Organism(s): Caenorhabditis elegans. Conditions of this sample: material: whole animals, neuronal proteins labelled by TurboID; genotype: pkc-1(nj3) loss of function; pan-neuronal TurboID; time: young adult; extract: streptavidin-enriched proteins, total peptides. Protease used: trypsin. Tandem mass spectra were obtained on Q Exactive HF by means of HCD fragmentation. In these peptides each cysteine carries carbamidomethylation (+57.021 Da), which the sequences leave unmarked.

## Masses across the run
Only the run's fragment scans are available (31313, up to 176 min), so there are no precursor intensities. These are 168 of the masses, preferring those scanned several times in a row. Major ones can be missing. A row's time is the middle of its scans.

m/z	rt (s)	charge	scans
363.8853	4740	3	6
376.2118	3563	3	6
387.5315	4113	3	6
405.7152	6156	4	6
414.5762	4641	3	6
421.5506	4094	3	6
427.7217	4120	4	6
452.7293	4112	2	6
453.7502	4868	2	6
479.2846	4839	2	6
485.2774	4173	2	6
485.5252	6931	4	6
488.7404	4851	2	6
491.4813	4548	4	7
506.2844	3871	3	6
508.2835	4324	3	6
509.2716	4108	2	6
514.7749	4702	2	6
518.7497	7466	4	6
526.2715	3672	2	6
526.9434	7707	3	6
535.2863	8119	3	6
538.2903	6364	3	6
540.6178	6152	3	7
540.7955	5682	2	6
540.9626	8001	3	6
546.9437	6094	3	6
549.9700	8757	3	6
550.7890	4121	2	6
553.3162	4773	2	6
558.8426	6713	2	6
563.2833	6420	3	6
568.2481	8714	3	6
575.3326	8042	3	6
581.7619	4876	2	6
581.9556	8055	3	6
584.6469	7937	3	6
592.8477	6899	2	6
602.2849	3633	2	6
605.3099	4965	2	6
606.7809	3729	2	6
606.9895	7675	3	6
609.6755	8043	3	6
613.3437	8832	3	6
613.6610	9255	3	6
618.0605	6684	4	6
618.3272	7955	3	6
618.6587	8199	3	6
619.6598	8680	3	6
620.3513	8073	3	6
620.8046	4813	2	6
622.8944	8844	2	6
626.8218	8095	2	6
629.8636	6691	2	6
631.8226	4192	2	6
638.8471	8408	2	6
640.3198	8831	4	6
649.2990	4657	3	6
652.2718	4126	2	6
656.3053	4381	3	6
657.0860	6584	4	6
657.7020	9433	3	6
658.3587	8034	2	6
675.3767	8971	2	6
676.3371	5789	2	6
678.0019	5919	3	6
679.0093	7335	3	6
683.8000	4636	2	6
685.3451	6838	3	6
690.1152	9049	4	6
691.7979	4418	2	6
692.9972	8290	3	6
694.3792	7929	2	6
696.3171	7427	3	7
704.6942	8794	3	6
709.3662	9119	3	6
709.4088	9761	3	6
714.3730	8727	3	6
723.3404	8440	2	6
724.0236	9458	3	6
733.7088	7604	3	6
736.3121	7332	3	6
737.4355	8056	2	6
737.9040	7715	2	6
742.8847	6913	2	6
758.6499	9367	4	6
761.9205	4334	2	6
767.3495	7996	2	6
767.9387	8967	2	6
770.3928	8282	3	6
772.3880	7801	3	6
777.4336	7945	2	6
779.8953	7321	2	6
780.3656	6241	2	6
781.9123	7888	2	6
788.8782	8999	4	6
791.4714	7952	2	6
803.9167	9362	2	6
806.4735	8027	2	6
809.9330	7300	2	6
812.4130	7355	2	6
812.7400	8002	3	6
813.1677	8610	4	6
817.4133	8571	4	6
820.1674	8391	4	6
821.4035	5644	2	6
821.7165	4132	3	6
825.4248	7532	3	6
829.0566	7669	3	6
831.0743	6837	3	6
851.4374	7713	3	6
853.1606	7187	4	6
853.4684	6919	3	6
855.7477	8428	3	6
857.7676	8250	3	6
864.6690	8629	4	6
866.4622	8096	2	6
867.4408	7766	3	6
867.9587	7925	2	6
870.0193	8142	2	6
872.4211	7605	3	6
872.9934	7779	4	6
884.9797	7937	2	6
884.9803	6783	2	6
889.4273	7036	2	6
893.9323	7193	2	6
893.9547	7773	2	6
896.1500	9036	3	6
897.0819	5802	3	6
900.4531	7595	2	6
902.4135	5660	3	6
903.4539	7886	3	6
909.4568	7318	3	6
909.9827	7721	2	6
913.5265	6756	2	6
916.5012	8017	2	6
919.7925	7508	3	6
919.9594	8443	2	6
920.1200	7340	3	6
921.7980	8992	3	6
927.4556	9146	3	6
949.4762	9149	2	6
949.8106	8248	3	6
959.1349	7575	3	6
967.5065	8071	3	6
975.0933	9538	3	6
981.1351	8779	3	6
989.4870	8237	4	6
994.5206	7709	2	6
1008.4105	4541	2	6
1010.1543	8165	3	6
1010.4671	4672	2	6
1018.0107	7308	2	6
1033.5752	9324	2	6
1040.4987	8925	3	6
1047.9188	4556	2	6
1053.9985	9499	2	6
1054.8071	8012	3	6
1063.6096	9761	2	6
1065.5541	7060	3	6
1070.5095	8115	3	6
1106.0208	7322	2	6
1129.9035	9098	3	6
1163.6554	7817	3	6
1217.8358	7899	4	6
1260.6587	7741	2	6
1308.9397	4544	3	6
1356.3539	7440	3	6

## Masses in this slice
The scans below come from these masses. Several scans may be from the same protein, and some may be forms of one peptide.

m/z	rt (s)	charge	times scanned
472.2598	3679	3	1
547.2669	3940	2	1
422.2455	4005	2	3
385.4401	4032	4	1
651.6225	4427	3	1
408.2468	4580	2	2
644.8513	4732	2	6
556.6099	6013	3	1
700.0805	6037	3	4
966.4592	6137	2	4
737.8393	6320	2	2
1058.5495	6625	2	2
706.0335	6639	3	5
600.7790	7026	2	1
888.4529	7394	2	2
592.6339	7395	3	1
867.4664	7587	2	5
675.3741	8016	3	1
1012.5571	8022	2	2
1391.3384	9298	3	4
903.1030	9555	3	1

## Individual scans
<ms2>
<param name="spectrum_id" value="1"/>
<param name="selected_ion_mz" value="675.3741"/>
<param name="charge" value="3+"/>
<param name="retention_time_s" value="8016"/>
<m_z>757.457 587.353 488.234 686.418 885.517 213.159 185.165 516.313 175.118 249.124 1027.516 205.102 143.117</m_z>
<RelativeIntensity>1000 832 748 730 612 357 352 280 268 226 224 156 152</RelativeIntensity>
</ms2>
Peak assignments: y1 at 175.118 | a2 at 185.165 | b2 at 213.159 | y4 at 516.313 | y5 at 587.353 | y6 at 686.418 | y7 at 757.457 | y8 at 885.517
First choice: VLIGGESSPEGLQAVAELVR - 0.90
From: UDP-glucose 6-dehydrogenase (sqv-4, Q19905)

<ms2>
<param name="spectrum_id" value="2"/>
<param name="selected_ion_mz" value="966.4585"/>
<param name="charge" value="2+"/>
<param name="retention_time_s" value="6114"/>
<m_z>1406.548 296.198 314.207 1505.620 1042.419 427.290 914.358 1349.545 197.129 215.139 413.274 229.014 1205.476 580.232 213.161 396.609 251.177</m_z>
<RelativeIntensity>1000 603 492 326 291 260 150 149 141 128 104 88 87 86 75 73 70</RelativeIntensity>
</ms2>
Peak assignments: b2-18 at 197.129 | int. VL at 213.161 | b2 at 215.139 | b3-18 at 296.198 | b3 at 314.207 | int. TVLV at 413.274 | b4 at 427.290 | y5 at 580.232 | y8 at 914.358 | y10 at 1042.419 | y11 at 1205.476 | y13 at 1349.545 | y14 at 1406.548 | y15 at 1505.620
First choice: ITVLVGGSYGAGNYGMCGR - 0.99
From: Probable methylcrotonoyl-CoA carboxylase beta chain, mitochondrial (mccc-2, P34385)

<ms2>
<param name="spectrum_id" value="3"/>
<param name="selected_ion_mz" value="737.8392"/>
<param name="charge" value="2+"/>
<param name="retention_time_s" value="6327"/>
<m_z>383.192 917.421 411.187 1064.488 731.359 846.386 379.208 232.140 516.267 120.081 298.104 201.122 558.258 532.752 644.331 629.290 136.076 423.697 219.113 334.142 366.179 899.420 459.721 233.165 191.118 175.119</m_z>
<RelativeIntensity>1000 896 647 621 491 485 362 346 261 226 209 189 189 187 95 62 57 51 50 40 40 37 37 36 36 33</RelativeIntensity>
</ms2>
Peak assignments: immonium F at 120.081 | y1 at 175.119 | int. FA-28 at 191.118 | int. FA at 219.113 | y2 at 232.140 | b3 at 298.104 | int. FAD at 334.142 | y6^2+ at 366.179 | y3 at 379.208 | a4 at 383.192 | b4 at 411.187 | y7^2+ at 423.697 | y4 at 516.267 | y9^2+ at 532.752 | b5 at 558.258 | b6 at 629.290 | y5 at 644.331 | y6 at 731.359 | y7 at 846.386 | y8-18 at 899.420 | y8 at 917.421 | y9 at 1064.488
First choice: (-17.03)-QADIFADSQHFGR - 0.99
From: Probable methylcrotonoyl-CoA carboxylase beta chain, mitochondrial (mccc-2, P34385)

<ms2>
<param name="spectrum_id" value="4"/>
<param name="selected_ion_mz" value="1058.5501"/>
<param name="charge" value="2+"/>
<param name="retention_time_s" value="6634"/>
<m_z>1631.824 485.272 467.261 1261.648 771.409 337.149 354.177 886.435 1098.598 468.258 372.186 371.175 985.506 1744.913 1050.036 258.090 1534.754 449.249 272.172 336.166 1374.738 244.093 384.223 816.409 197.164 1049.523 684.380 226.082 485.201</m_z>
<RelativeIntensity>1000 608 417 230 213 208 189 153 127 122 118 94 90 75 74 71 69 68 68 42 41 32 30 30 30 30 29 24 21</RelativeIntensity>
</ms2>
Peak assignments: b2-18 at 226.082 | b2 at 244.093 | int. PC at 258.090 | y2 at 272.172 | b3-18 at 354.177 | int. LPC at 371.175 | b3 at 372.186 | b4-18 at 467.261 | b4 at 485.272 | y7 at 684.380 | y8 at 771.409 | y15^2+ at 816.409 | y9 at 886.435 | y10 at 985.506 | precursor-17^2+ at 1050.036 | y11 at 1098.598 | y12 at 1261.648 | y13 at 1374.738 | y14 at 1534.754 | y15 at 1631.824 | y16 at 1744.913
First choice: ENKLPCIYLVDSGGANLPR - 0.99
From: Probable methylcrotonoyl-CoA carboxylase beta chain, mitochondrial (mccc-2, P34385)

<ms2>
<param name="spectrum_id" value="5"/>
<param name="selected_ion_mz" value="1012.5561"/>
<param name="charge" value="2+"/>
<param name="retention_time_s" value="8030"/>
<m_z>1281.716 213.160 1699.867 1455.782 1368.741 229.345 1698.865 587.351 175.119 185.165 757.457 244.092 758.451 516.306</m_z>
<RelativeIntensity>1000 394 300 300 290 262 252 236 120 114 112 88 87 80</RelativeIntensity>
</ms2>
The same neutral mass as scan 1, in a different charge state and at about the same time. The peaks in common include scan 1's b2, y1, y5 and y7.
Peak assignments: y1 at 175.119 | a2 at 185.165 | b2 at 213.160 | int. GGE at 244.092 | y5 at 587.351 | y7 at 757.457 | y12 at 1281.716 | y13 at 1368.741 | y14 at 1455.782 | y17 at 1698.865 | y17 iso1 at 1699.867
First choice: VLIGGESSPEGLQAVAELVR - 0.90
From: UDP-glucose 6-dehydrogenase (sqv-4, Q19905)

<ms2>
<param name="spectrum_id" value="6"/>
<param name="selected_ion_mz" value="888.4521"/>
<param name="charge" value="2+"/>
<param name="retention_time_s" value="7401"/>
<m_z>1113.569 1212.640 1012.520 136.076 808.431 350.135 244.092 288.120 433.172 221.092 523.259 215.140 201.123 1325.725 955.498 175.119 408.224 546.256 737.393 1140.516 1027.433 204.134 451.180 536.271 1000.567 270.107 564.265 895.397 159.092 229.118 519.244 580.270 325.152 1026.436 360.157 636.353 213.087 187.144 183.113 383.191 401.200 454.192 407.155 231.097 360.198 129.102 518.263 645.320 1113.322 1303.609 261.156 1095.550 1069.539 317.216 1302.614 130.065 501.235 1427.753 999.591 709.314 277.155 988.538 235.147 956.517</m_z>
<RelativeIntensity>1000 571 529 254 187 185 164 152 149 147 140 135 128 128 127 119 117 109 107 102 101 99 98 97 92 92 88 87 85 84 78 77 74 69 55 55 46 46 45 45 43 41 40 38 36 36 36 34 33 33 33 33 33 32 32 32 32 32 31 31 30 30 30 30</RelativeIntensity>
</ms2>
Peak assignments: immonium Y at 136.076 | y1 at 175.119 | int. VT-18 at 183.113 | int. TL-28 at 187.144 | int. VT at 201.123 | int. ET-18 at 213.087 | int. TL at 215.140 | b2 at 221.092 | int. ET at 231.097 | int. GET-18 at 270.107 | int. IY at 277.155 | int. GET at 288.120 | b3 at 350.135 | y3 at 360.198 | int. GETL at 401.200 | b4-18 at 433.172 | b4 at 451.180 | y4 at 523.259 | a5 at 536.271 | b5-18 at 546.256 | b5 at 564.265 | b6-18 at 645.320 | y6 at 737.393 | y7 at 808.431 | y8 at 955.498 | y9 at 1012.520 | y10-18 at 1095.550 | y10 at 1113.569 | y11 at 1212.640 | y12 at 1325.725
First choice: YGETLVTGFATIYGQR - 0.99
From: Probable methylcrotonoyl-CoA carboxylase beta chain, mitochondrial (mccc-2, P34385)

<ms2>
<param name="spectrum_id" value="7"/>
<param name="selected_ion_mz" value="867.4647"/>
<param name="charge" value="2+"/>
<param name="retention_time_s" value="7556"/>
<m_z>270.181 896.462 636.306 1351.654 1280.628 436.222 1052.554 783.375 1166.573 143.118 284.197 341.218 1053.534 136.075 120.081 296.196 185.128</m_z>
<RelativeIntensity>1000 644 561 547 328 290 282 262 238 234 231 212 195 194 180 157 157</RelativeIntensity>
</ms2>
Peak assignments: immonium F at 120.081 | int. LA at 185.128 | b3 at 270.181 | int. GIL at 284.197 | y4 at 436.222 | y6 at 636.306 | y7 at 783.375 | y8 at 896.462 | y10 at 1052.554 | y11 at 1166.573 | y12 at 1280.628 | y13 at 1351.654
First choice: VGILANNGVLFAESAMK - 0.99
From: Probable methylcrotonoyl-CoA carboxylase beta chain, mitochondrial (mccc-2, P34385)

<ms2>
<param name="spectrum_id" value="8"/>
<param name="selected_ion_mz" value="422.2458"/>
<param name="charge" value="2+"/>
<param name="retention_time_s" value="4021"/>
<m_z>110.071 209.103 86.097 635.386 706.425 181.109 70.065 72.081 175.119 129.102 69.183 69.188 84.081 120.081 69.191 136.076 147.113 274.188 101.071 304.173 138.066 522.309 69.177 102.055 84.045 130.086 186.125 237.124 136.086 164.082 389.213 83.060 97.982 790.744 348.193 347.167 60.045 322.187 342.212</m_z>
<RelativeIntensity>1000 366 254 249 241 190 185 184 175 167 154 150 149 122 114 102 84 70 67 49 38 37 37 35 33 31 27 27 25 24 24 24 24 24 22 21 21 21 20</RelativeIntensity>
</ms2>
Peak assignments: immonium L/I at 86.097 | immonium H at 110.071 | immonium Y at 136.076 | y1 at 175.119 | a2 at 181.109 | b2 at 209.103 | b3-18 at 304.173 | b3 at 322.187 | y3-17 at 342.212 | int. ALY at 348.193 | y4 at 522.309 | y5 at 635.386 | y6 at 706.425
First choice: HALYLAR - 0.99
From: Probable methylcrotonoyl-CoA carboxylase beta chain, mitochondrial (mccc-2, P34385)

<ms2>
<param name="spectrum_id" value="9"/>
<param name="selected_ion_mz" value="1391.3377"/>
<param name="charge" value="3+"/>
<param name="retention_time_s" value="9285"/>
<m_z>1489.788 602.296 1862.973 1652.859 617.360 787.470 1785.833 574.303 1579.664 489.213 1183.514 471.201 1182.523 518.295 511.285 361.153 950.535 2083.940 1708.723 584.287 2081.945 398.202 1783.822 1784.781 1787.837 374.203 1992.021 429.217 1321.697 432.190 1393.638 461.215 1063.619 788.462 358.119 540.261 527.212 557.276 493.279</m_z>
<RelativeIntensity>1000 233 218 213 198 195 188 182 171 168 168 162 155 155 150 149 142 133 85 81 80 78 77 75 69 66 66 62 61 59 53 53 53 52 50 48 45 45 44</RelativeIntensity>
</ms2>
Peak assignments: b3 at 361.153 | b4 at 432.190 | a5 at 461.215 | b5-18 at 471.201 | b5 at 489.213 | y5 at 518.295 | int. PNADE at 527.212 | a6 at 574.303 | b6-18 at 584.287 | b6 at 602.296 | y6 at 617.360 | y8 at 787.470 | y9 at 950.535 | y10 at 1063.619 | y12 at 1321.697 | y14 at 1489.788 | y15 at 1652.859 | b16 at 1783.822 | y32^2+ at 1785.833 | y17 at 1862.973 | y18 at 1992.021
First choice: SCIAGLPPVEEHMTFNPNADEPLYPAEEIYGIVGSNLK - 0.90
From: Probable methylcrotonoyl-CoA carboxylase beta chain, mitochondrial (mccc-2, P34385)

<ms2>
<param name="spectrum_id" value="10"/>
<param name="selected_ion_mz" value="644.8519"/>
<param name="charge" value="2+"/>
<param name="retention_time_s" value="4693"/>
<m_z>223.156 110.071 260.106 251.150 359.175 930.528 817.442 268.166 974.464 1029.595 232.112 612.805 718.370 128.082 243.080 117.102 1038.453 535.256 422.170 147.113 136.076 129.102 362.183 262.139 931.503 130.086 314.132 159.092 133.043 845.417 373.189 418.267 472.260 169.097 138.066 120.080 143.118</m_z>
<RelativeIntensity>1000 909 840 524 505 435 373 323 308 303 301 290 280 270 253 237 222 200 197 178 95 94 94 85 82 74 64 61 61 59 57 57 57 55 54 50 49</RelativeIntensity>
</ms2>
Peak assignments: y1-18 at 129.102 | y1-17 at 130.086 | immonium C(cam) at 133.043 | y1 at 147.113 | a2 at 232.112 | b2 at 260.106 | b3 at 359.175 | int. CVI at 373.189 | y4 at 418.267 | b4 at 472.260 | y7 at 718.370 | y8 at 817.442 | y9 at 930.528 | y10 at 1029.595
First choice: VCVIVANDATVK - 0.99
From: Probable methylcrotonoyl-CoA carboxylase beta chain, mitochondrial (mccc-2, P34385)

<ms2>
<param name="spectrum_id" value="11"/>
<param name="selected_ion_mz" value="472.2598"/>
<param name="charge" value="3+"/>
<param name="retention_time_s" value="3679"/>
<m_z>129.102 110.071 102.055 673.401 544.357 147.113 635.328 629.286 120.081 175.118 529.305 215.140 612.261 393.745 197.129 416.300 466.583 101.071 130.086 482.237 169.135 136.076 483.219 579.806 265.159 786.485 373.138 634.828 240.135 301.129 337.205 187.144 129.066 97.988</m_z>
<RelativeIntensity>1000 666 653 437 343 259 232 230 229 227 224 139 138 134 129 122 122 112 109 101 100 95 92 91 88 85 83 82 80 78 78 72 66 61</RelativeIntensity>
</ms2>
Peak assignments: immonium Q at 101.071 | immonium E at 102.055 | b2-18^2+ at 120.081 | y1-18 at 129.102 | y1-17 at 130.086 | y1 at 147.113 | b2-17 at 240.135 | y5^2+ at 337.205 | int. NEE at 373.138 | y6^2+ at 393.745 | y3 at 416.300 | precursor-17^3+ at 466.583 | b4-18 at 482.237 | b4-17 at 483.219 | y4 at 544.357 | y9^2+ at 579.806 | b5-17 at 612.261 | b5 at 629.286 | b10^2+ at 634.828 | y10-17^2+ at 635.328 | y5 at 673.401 | y6 at 786.485
First choice: KQNEELEQIRK - 0.99
From: Troponin T (mup-2, Q27371)

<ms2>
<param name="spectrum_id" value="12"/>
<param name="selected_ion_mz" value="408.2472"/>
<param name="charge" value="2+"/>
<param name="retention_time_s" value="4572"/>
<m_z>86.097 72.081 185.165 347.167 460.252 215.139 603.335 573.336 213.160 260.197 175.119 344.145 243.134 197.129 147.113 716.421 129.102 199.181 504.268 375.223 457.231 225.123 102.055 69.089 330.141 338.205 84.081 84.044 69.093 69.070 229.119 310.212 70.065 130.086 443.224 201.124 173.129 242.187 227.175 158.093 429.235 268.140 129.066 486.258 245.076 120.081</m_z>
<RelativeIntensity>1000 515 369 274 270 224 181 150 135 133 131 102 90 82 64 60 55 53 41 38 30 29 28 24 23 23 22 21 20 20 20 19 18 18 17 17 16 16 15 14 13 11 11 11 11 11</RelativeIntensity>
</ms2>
Peak assignments: immonium V at 72.081 | immonium E-18 at 84.044 | immonium K-17 at 84.081 | immonium L/I at 86.097 | immonium E at 102.055 | y1-18 at 129.102 | y1-17 at 130.086 | y1 at 147.113 | a2 at 185.165 | int. VE-28 at 201.124 | b2 at 213.160 | int. VE at 229.119 | y2-18 at 242.187 | int. ED at 245.076 | y2 at 260.197 | int. VED at 344.145 | y3 at 375.223 | int. LVED at 457.231 | y4-18 at 486.258 | y4 at 504.268 | y5 at 603.335 | y6 at 716.421
First choice: VLVEDLK - 0.99
From: Probable methylcrotonoyl-CoA carboxylase beta chain, mitochondrial (mccc-2, P34385)

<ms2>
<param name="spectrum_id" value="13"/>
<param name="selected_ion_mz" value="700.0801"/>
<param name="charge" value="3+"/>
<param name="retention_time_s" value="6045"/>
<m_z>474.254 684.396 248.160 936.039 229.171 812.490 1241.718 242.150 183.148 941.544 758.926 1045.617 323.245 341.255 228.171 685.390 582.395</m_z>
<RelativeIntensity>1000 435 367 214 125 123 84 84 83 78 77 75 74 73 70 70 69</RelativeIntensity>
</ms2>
Peak assignments: b2 at 228.171 | int. LQ at 242.150 | y2 at 248.160 | b3-18 at 323.245 | b3 at 341.255 | y4 at 474.254 | b6 at 582.395 | y6 at 684.396 | y12^2+ at 685.390 | y13^2+ at 758.926 | y7 at 812.490 | y17^2+ at 936.039 | b10 at 1045.617 | y11 at 1241.718
First choice: KVLGLAFQSTLQKPIPETK - 0.99
From: Probable methylcrotonoyl-CoA carboxylase beta chain, mitochondrial (mccc-2, P34385)

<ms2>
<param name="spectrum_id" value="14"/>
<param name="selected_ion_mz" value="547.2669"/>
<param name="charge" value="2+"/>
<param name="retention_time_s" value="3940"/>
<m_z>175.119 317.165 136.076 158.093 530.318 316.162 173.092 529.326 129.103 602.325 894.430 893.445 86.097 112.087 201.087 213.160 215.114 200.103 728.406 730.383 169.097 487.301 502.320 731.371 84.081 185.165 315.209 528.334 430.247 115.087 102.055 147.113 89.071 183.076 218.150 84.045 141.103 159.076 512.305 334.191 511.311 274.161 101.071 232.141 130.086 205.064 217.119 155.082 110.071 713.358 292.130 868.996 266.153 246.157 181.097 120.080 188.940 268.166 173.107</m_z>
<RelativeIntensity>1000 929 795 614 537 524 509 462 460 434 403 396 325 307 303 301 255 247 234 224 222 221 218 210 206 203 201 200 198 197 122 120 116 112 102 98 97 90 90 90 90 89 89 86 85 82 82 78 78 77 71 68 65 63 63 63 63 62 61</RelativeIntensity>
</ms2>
Peak assignments: immonium E-18 at 84.045 | immonium L/I at 86.097 | immonium Q at 101.071 | immonium E at 102.055 | immonium R-17 at 112.087 | immonium Y at 136.076 | y1-17 at 158.093 | a2 at 173.092 | y1 at 175.119 | b2-18 at 183.076 | b2 at 201.087 | y2 at 246.157 | y4 at 487.301 | y5 at 602.325 | y6-17 at 713.358 | y6 at 730.383 | y7 at 893.445
First choice: AEYQDQLAR - 0.90
From: ATPase family AAA domain-containing protein 3 (atad-3, Q20748)

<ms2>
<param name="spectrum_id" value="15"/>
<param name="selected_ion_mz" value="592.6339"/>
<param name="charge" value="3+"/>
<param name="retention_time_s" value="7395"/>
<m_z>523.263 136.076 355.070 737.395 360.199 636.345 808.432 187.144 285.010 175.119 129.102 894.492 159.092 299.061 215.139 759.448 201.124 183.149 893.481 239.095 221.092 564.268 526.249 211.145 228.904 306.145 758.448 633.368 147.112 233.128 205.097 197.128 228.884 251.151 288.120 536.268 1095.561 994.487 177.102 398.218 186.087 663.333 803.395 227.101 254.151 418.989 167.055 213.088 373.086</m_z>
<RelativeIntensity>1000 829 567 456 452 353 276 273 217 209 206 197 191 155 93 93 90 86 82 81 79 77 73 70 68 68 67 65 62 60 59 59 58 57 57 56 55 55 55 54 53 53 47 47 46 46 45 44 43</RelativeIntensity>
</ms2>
The same neutral mass as scan 6, in a different charge state and at about the same time. Recurring here: that scan's b2, b5, y1, y3, y4, y6 and y7.
Peak assignments: immonium Y at 136.076 | y1 at 175.119 | int. GF-28 at 177.102 | int. GQ at 186.087 | int. TL-28 at 187.144 | int. TL-18 at 197.128 | int. VT at 201.124 | int. GF at 205.097 | int. TL at 215.139 | b2 at 221.092 | int. GET at 288.120 | int. TGF at 306.145 | y3 at 360.199 | y4 at 523.263 | a5 at 536.268 | b5 at 564.268 | y5 at 636.345 | b6 at 663.333 | y6 at 737.395 | b8-18 at 803.395 | y7 at 808.432 | y10-18 at 1095.561
First choice: YGETLVTGFATIYGQR - 0.90
From: Probable methylcrotonoyl-CoA carboxylase beta chain, mitochondrial (mccc-2, P34385)

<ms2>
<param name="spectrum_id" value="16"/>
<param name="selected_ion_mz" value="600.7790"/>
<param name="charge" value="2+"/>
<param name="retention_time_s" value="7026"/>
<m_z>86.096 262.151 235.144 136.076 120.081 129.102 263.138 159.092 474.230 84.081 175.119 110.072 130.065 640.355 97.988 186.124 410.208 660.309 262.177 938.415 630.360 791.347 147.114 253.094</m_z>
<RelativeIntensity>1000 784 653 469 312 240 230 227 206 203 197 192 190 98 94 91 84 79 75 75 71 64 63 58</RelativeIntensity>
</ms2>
Peak assignments: immonium F at 120.081 | immonium Y at 136.076 | immonium W at 159.092 | y1 at 175.119 | a2 at 235.144 | y2 at 262.151 | b2 at 263.138 | b3 at 410.208 | y4 at 474.230 | y5 at 660.309 | y6 at 791.347 | y7 at 938.415
First choice: YVFMWPN(+0.98)SR - 0.99
From: Probable methylcrotonoyl-CoA carboxylase beta chain, mitochondrial (mccc-2, P34385)

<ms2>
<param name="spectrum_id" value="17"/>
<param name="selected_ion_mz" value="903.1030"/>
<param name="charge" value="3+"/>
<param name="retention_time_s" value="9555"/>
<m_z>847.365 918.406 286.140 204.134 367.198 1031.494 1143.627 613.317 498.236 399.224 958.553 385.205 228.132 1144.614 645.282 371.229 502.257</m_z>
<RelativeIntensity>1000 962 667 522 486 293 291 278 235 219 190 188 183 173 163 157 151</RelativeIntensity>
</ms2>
Peak assignments: y2 at 204.134 | b3 at 286.140 | y3 at 367.198 | a4 at 371.229 | b4 at 399.224 | y4 at 498.236 | b6 at 613.317 | y7 at 847.365 | y8 at 918.406 | y9 at 1031.494
First choice: IDGIVDAGSPFIEFSQLAGYEMYGK - 0.90
From: Probable methylcrotonoyl-CoA carboxylase beta chain, mitochondrial (mccc-2, P34385)

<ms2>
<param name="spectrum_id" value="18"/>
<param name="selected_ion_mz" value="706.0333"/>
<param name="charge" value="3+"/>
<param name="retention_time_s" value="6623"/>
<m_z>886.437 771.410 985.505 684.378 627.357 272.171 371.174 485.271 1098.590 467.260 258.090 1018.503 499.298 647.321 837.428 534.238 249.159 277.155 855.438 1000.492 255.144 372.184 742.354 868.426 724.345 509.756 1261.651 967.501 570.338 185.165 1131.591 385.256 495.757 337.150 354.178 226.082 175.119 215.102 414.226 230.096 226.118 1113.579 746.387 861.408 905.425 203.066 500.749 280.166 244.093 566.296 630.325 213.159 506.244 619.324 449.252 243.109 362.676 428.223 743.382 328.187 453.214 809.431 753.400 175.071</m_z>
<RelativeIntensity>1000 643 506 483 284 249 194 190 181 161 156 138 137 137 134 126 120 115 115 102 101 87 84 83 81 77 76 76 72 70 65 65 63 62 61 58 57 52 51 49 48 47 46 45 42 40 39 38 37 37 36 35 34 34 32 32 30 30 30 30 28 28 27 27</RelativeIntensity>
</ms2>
Same neutral mass as scan 4, in a different charge state and at about the same time. The peaks in common include scan 4's b4, y2, y7, y8, y9, y10, y11 and y12.
Peak assignments: int. DS-28 at 175.071 | y1 at 175.119 | int. LV-28 at 185.165 | int. DS at 203.066 | int. LV at 213.159 | int. VD at 215.102 | b2-18 at 226.082 | int. PC-28 at 230.096 | int. GAN at 243.109 | b2 at 244.093 | y2-17 at 255.144 | int. PC at 258.090 | y2 at 272.171 | y5-17^2+ at 277.155 | int. LVD at 328.187 | b3-18 at 354.178 | b6-18^2+ at 362.676 | int. LPC at 371.174 | b3 at 372.184 | y3 at 385.256 | b7^2+ at 428.223 | b4-18 at 467.260 | b4 at 485.271 | y4 at 499.298 | b8-18^2+ at 500.749 | b8^2+ at 509.756 | int. PCIY at 534.238 | b9^2+ at 566.296 | y5 at 570.338 | y6 at 627.357 | int. PCIYL at 647.321 | y7 at 684.378 | b6-18 at 724.345 | b6 at 742.354 | int. PCIYLV at 746.387 | y8-18 at 753.400 | y8 at 771.410 | b7-18 at 837.428 | b7 at 855.438 | y9-18 at 868.426 | y9 at 886.437 | y10-18 at 967.501 | y10 at 985.505 | b8-18 at 1000.492 | b8 at 1018.503 | y11 at 1098.590 | b9-18 at 1113.579 | b9 at 1131.591 | y12 at 1261.651
First choice: ENKLPCIYLVDSGGANLPR - 0.99
From: Probable methylcrotonoyl-CoA carboxylase beta chain, mitochondrial (mccc-2, P34385)

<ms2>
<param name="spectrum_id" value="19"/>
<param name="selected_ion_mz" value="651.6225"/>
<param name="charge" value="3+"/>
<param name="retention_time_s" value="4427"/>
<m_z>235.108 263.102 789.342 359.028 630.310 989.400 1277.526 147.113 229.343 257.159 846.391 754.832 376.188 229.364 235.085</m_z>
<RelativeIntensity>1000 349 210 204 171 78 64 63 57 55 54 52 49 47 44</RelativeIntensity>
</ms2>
Peak assignments: y1 at 147.113 | a2 at 235.108 | y2-18 at 257.159 | b2 at 263.102 | b3 at 376.188 | y5 at 630.310 | y13^2+ at 789.342 | y8 at 989.400 | y10 at 1277.526
First choice: DFLATQCKDDEPEEQK - 0.90
From: START domain-containing protein (C29F5.1, Q18310)

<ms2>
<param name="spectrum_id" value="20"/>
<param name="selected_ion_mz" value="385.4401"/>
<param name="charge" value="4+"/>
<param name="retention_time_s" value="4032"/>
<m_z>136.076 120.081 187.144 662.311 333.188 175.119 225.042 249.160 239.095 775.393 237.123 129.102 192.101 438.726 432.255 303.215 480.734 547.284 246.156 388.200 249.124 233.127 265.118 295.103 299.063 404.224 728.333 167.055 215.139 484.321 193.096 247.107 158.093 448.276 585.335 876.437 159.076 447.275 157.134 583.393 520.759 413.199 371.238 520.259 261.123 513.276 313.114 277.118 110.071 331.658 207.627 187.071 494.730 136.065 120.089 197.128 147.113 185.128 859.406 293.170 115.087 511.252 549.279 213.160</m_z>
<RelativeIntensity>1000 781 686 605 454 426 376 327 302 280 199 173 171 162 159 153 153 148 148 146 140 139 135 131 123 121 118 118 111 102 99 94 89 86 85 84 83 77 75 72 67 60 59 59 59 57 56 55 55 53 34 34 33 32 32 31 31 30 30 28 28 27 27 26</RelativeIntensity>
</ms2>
Peak assignments: immonium H at 110.071 | immonium F at 120.081 | immonium Y at 136.076 | y1-17 at 158.093 | y1 at 175.119 | y2 at 246.156 | a2 at 249.124 | b2 at 277.118 | y3 at 333.188 | y4 at 404.224 | b7^2+ at 413.199 | b8^2+ at 494.730 | b6 at 728.333
First choice: FEKEGHPYFASAR - 0.99
From: Probable methylcrotonoyl-CoA carboxylase beta chain, mitochondrial (mccc-2, P34385)

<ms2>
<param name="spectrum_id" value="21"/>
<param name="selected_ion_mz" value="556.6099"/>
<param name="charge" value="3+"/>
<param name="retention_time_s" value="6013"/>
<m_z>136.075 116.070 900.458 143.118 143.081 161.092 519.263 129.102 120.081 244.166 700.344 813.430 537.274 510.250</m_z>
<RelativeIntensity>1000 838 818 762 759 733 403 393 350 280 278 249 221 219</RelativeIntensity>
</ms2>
Peak assignments: immonium F at 120.081 | immonium Y at 136.075 | a2 at 161.092 | y9^2+ at 519.263 | y5 at 537.274 | y6 at 700.344 | y7 at 813.430 | y8 at 900.458
First choice: STGNSALHSLYSGFAR - 0.90
From: Aggrecan core protein (CELE_T23E7.2, Q8MXJ1)

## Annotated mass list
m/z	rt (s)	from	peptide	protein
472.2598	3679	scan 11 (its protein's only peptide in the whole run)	KQNEELEQIRK	mup-2 (rests on one peptide)
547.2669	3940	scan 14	AEYQDQLAR	atad-3
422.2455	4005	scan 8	HALYLAR	mccc-2
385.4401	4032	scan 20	FEKEGHPYFASAR	mccc-2
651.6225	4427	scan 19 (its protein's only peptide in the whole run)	DFLATQCKDDEPEEQK	C29F5.1 (rests on one peptide)
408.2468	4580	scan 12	VLVEDLK	mccc-2
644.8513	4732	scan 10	VCVIVANDATVK	mccc-2
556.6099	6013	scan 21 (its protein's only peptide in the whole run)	STGNSALHSLYSGFAR	Aggrecan core protein (Q8MXJ1) (rests on one peptide)
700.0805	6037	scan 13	KVLGLAFQSTLQKPIPETK	mccc-2
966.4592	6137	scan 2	ITVLVGGSYGAGNYGMCGR	mccc-2
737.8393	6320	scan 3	(-17.03)-QADIFADSQHFGR	mccc-2
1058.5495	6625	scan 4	ENKLPCIYLVDSGGANLPR	mccc-2
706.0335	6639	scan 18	ENKLPCIYLVDSGGANLPR	mccc-2
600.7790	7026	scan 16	YVFMWPN(+0.98)SR	mccc-2
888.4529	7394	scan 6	YGETLVTGFATIYGQR	mccc-2
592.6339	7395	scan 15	YGETLVTGFATIYGQR	mccc-2
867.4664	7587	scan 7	VGILANNGVLFAESAMK	mccc-2
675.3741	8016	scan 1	VLIGGESSPEGLQAVAELVR	sqv-4
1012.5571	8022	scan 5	VLIGGESSPEGLQAVAELVR	sqv-4
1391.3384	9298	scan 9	SCIAGLPPVEEHMTFNPNADEPLYPAEEIYGIVGSNLK	mccc-2
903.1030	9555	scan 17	IDGIVDAGSPFIEFSQLAGYEMYGK	mccc-2

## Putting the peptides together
- Scans 2, 3, 4, 6, 7, 8, 9, 10, 12, 13, 15, 16, 17, 18 and 20: 13 peptides of Probable methylcrotonoyl-CoA carboxylase beta chain, mitochondrial (mccc-2, P34385). These scans cover residues 96-102, 132-156, 175-186, 207-238, 327-371, 396-428, 482-500, 506-514, 558-570 and 584-602 of its 608 residues.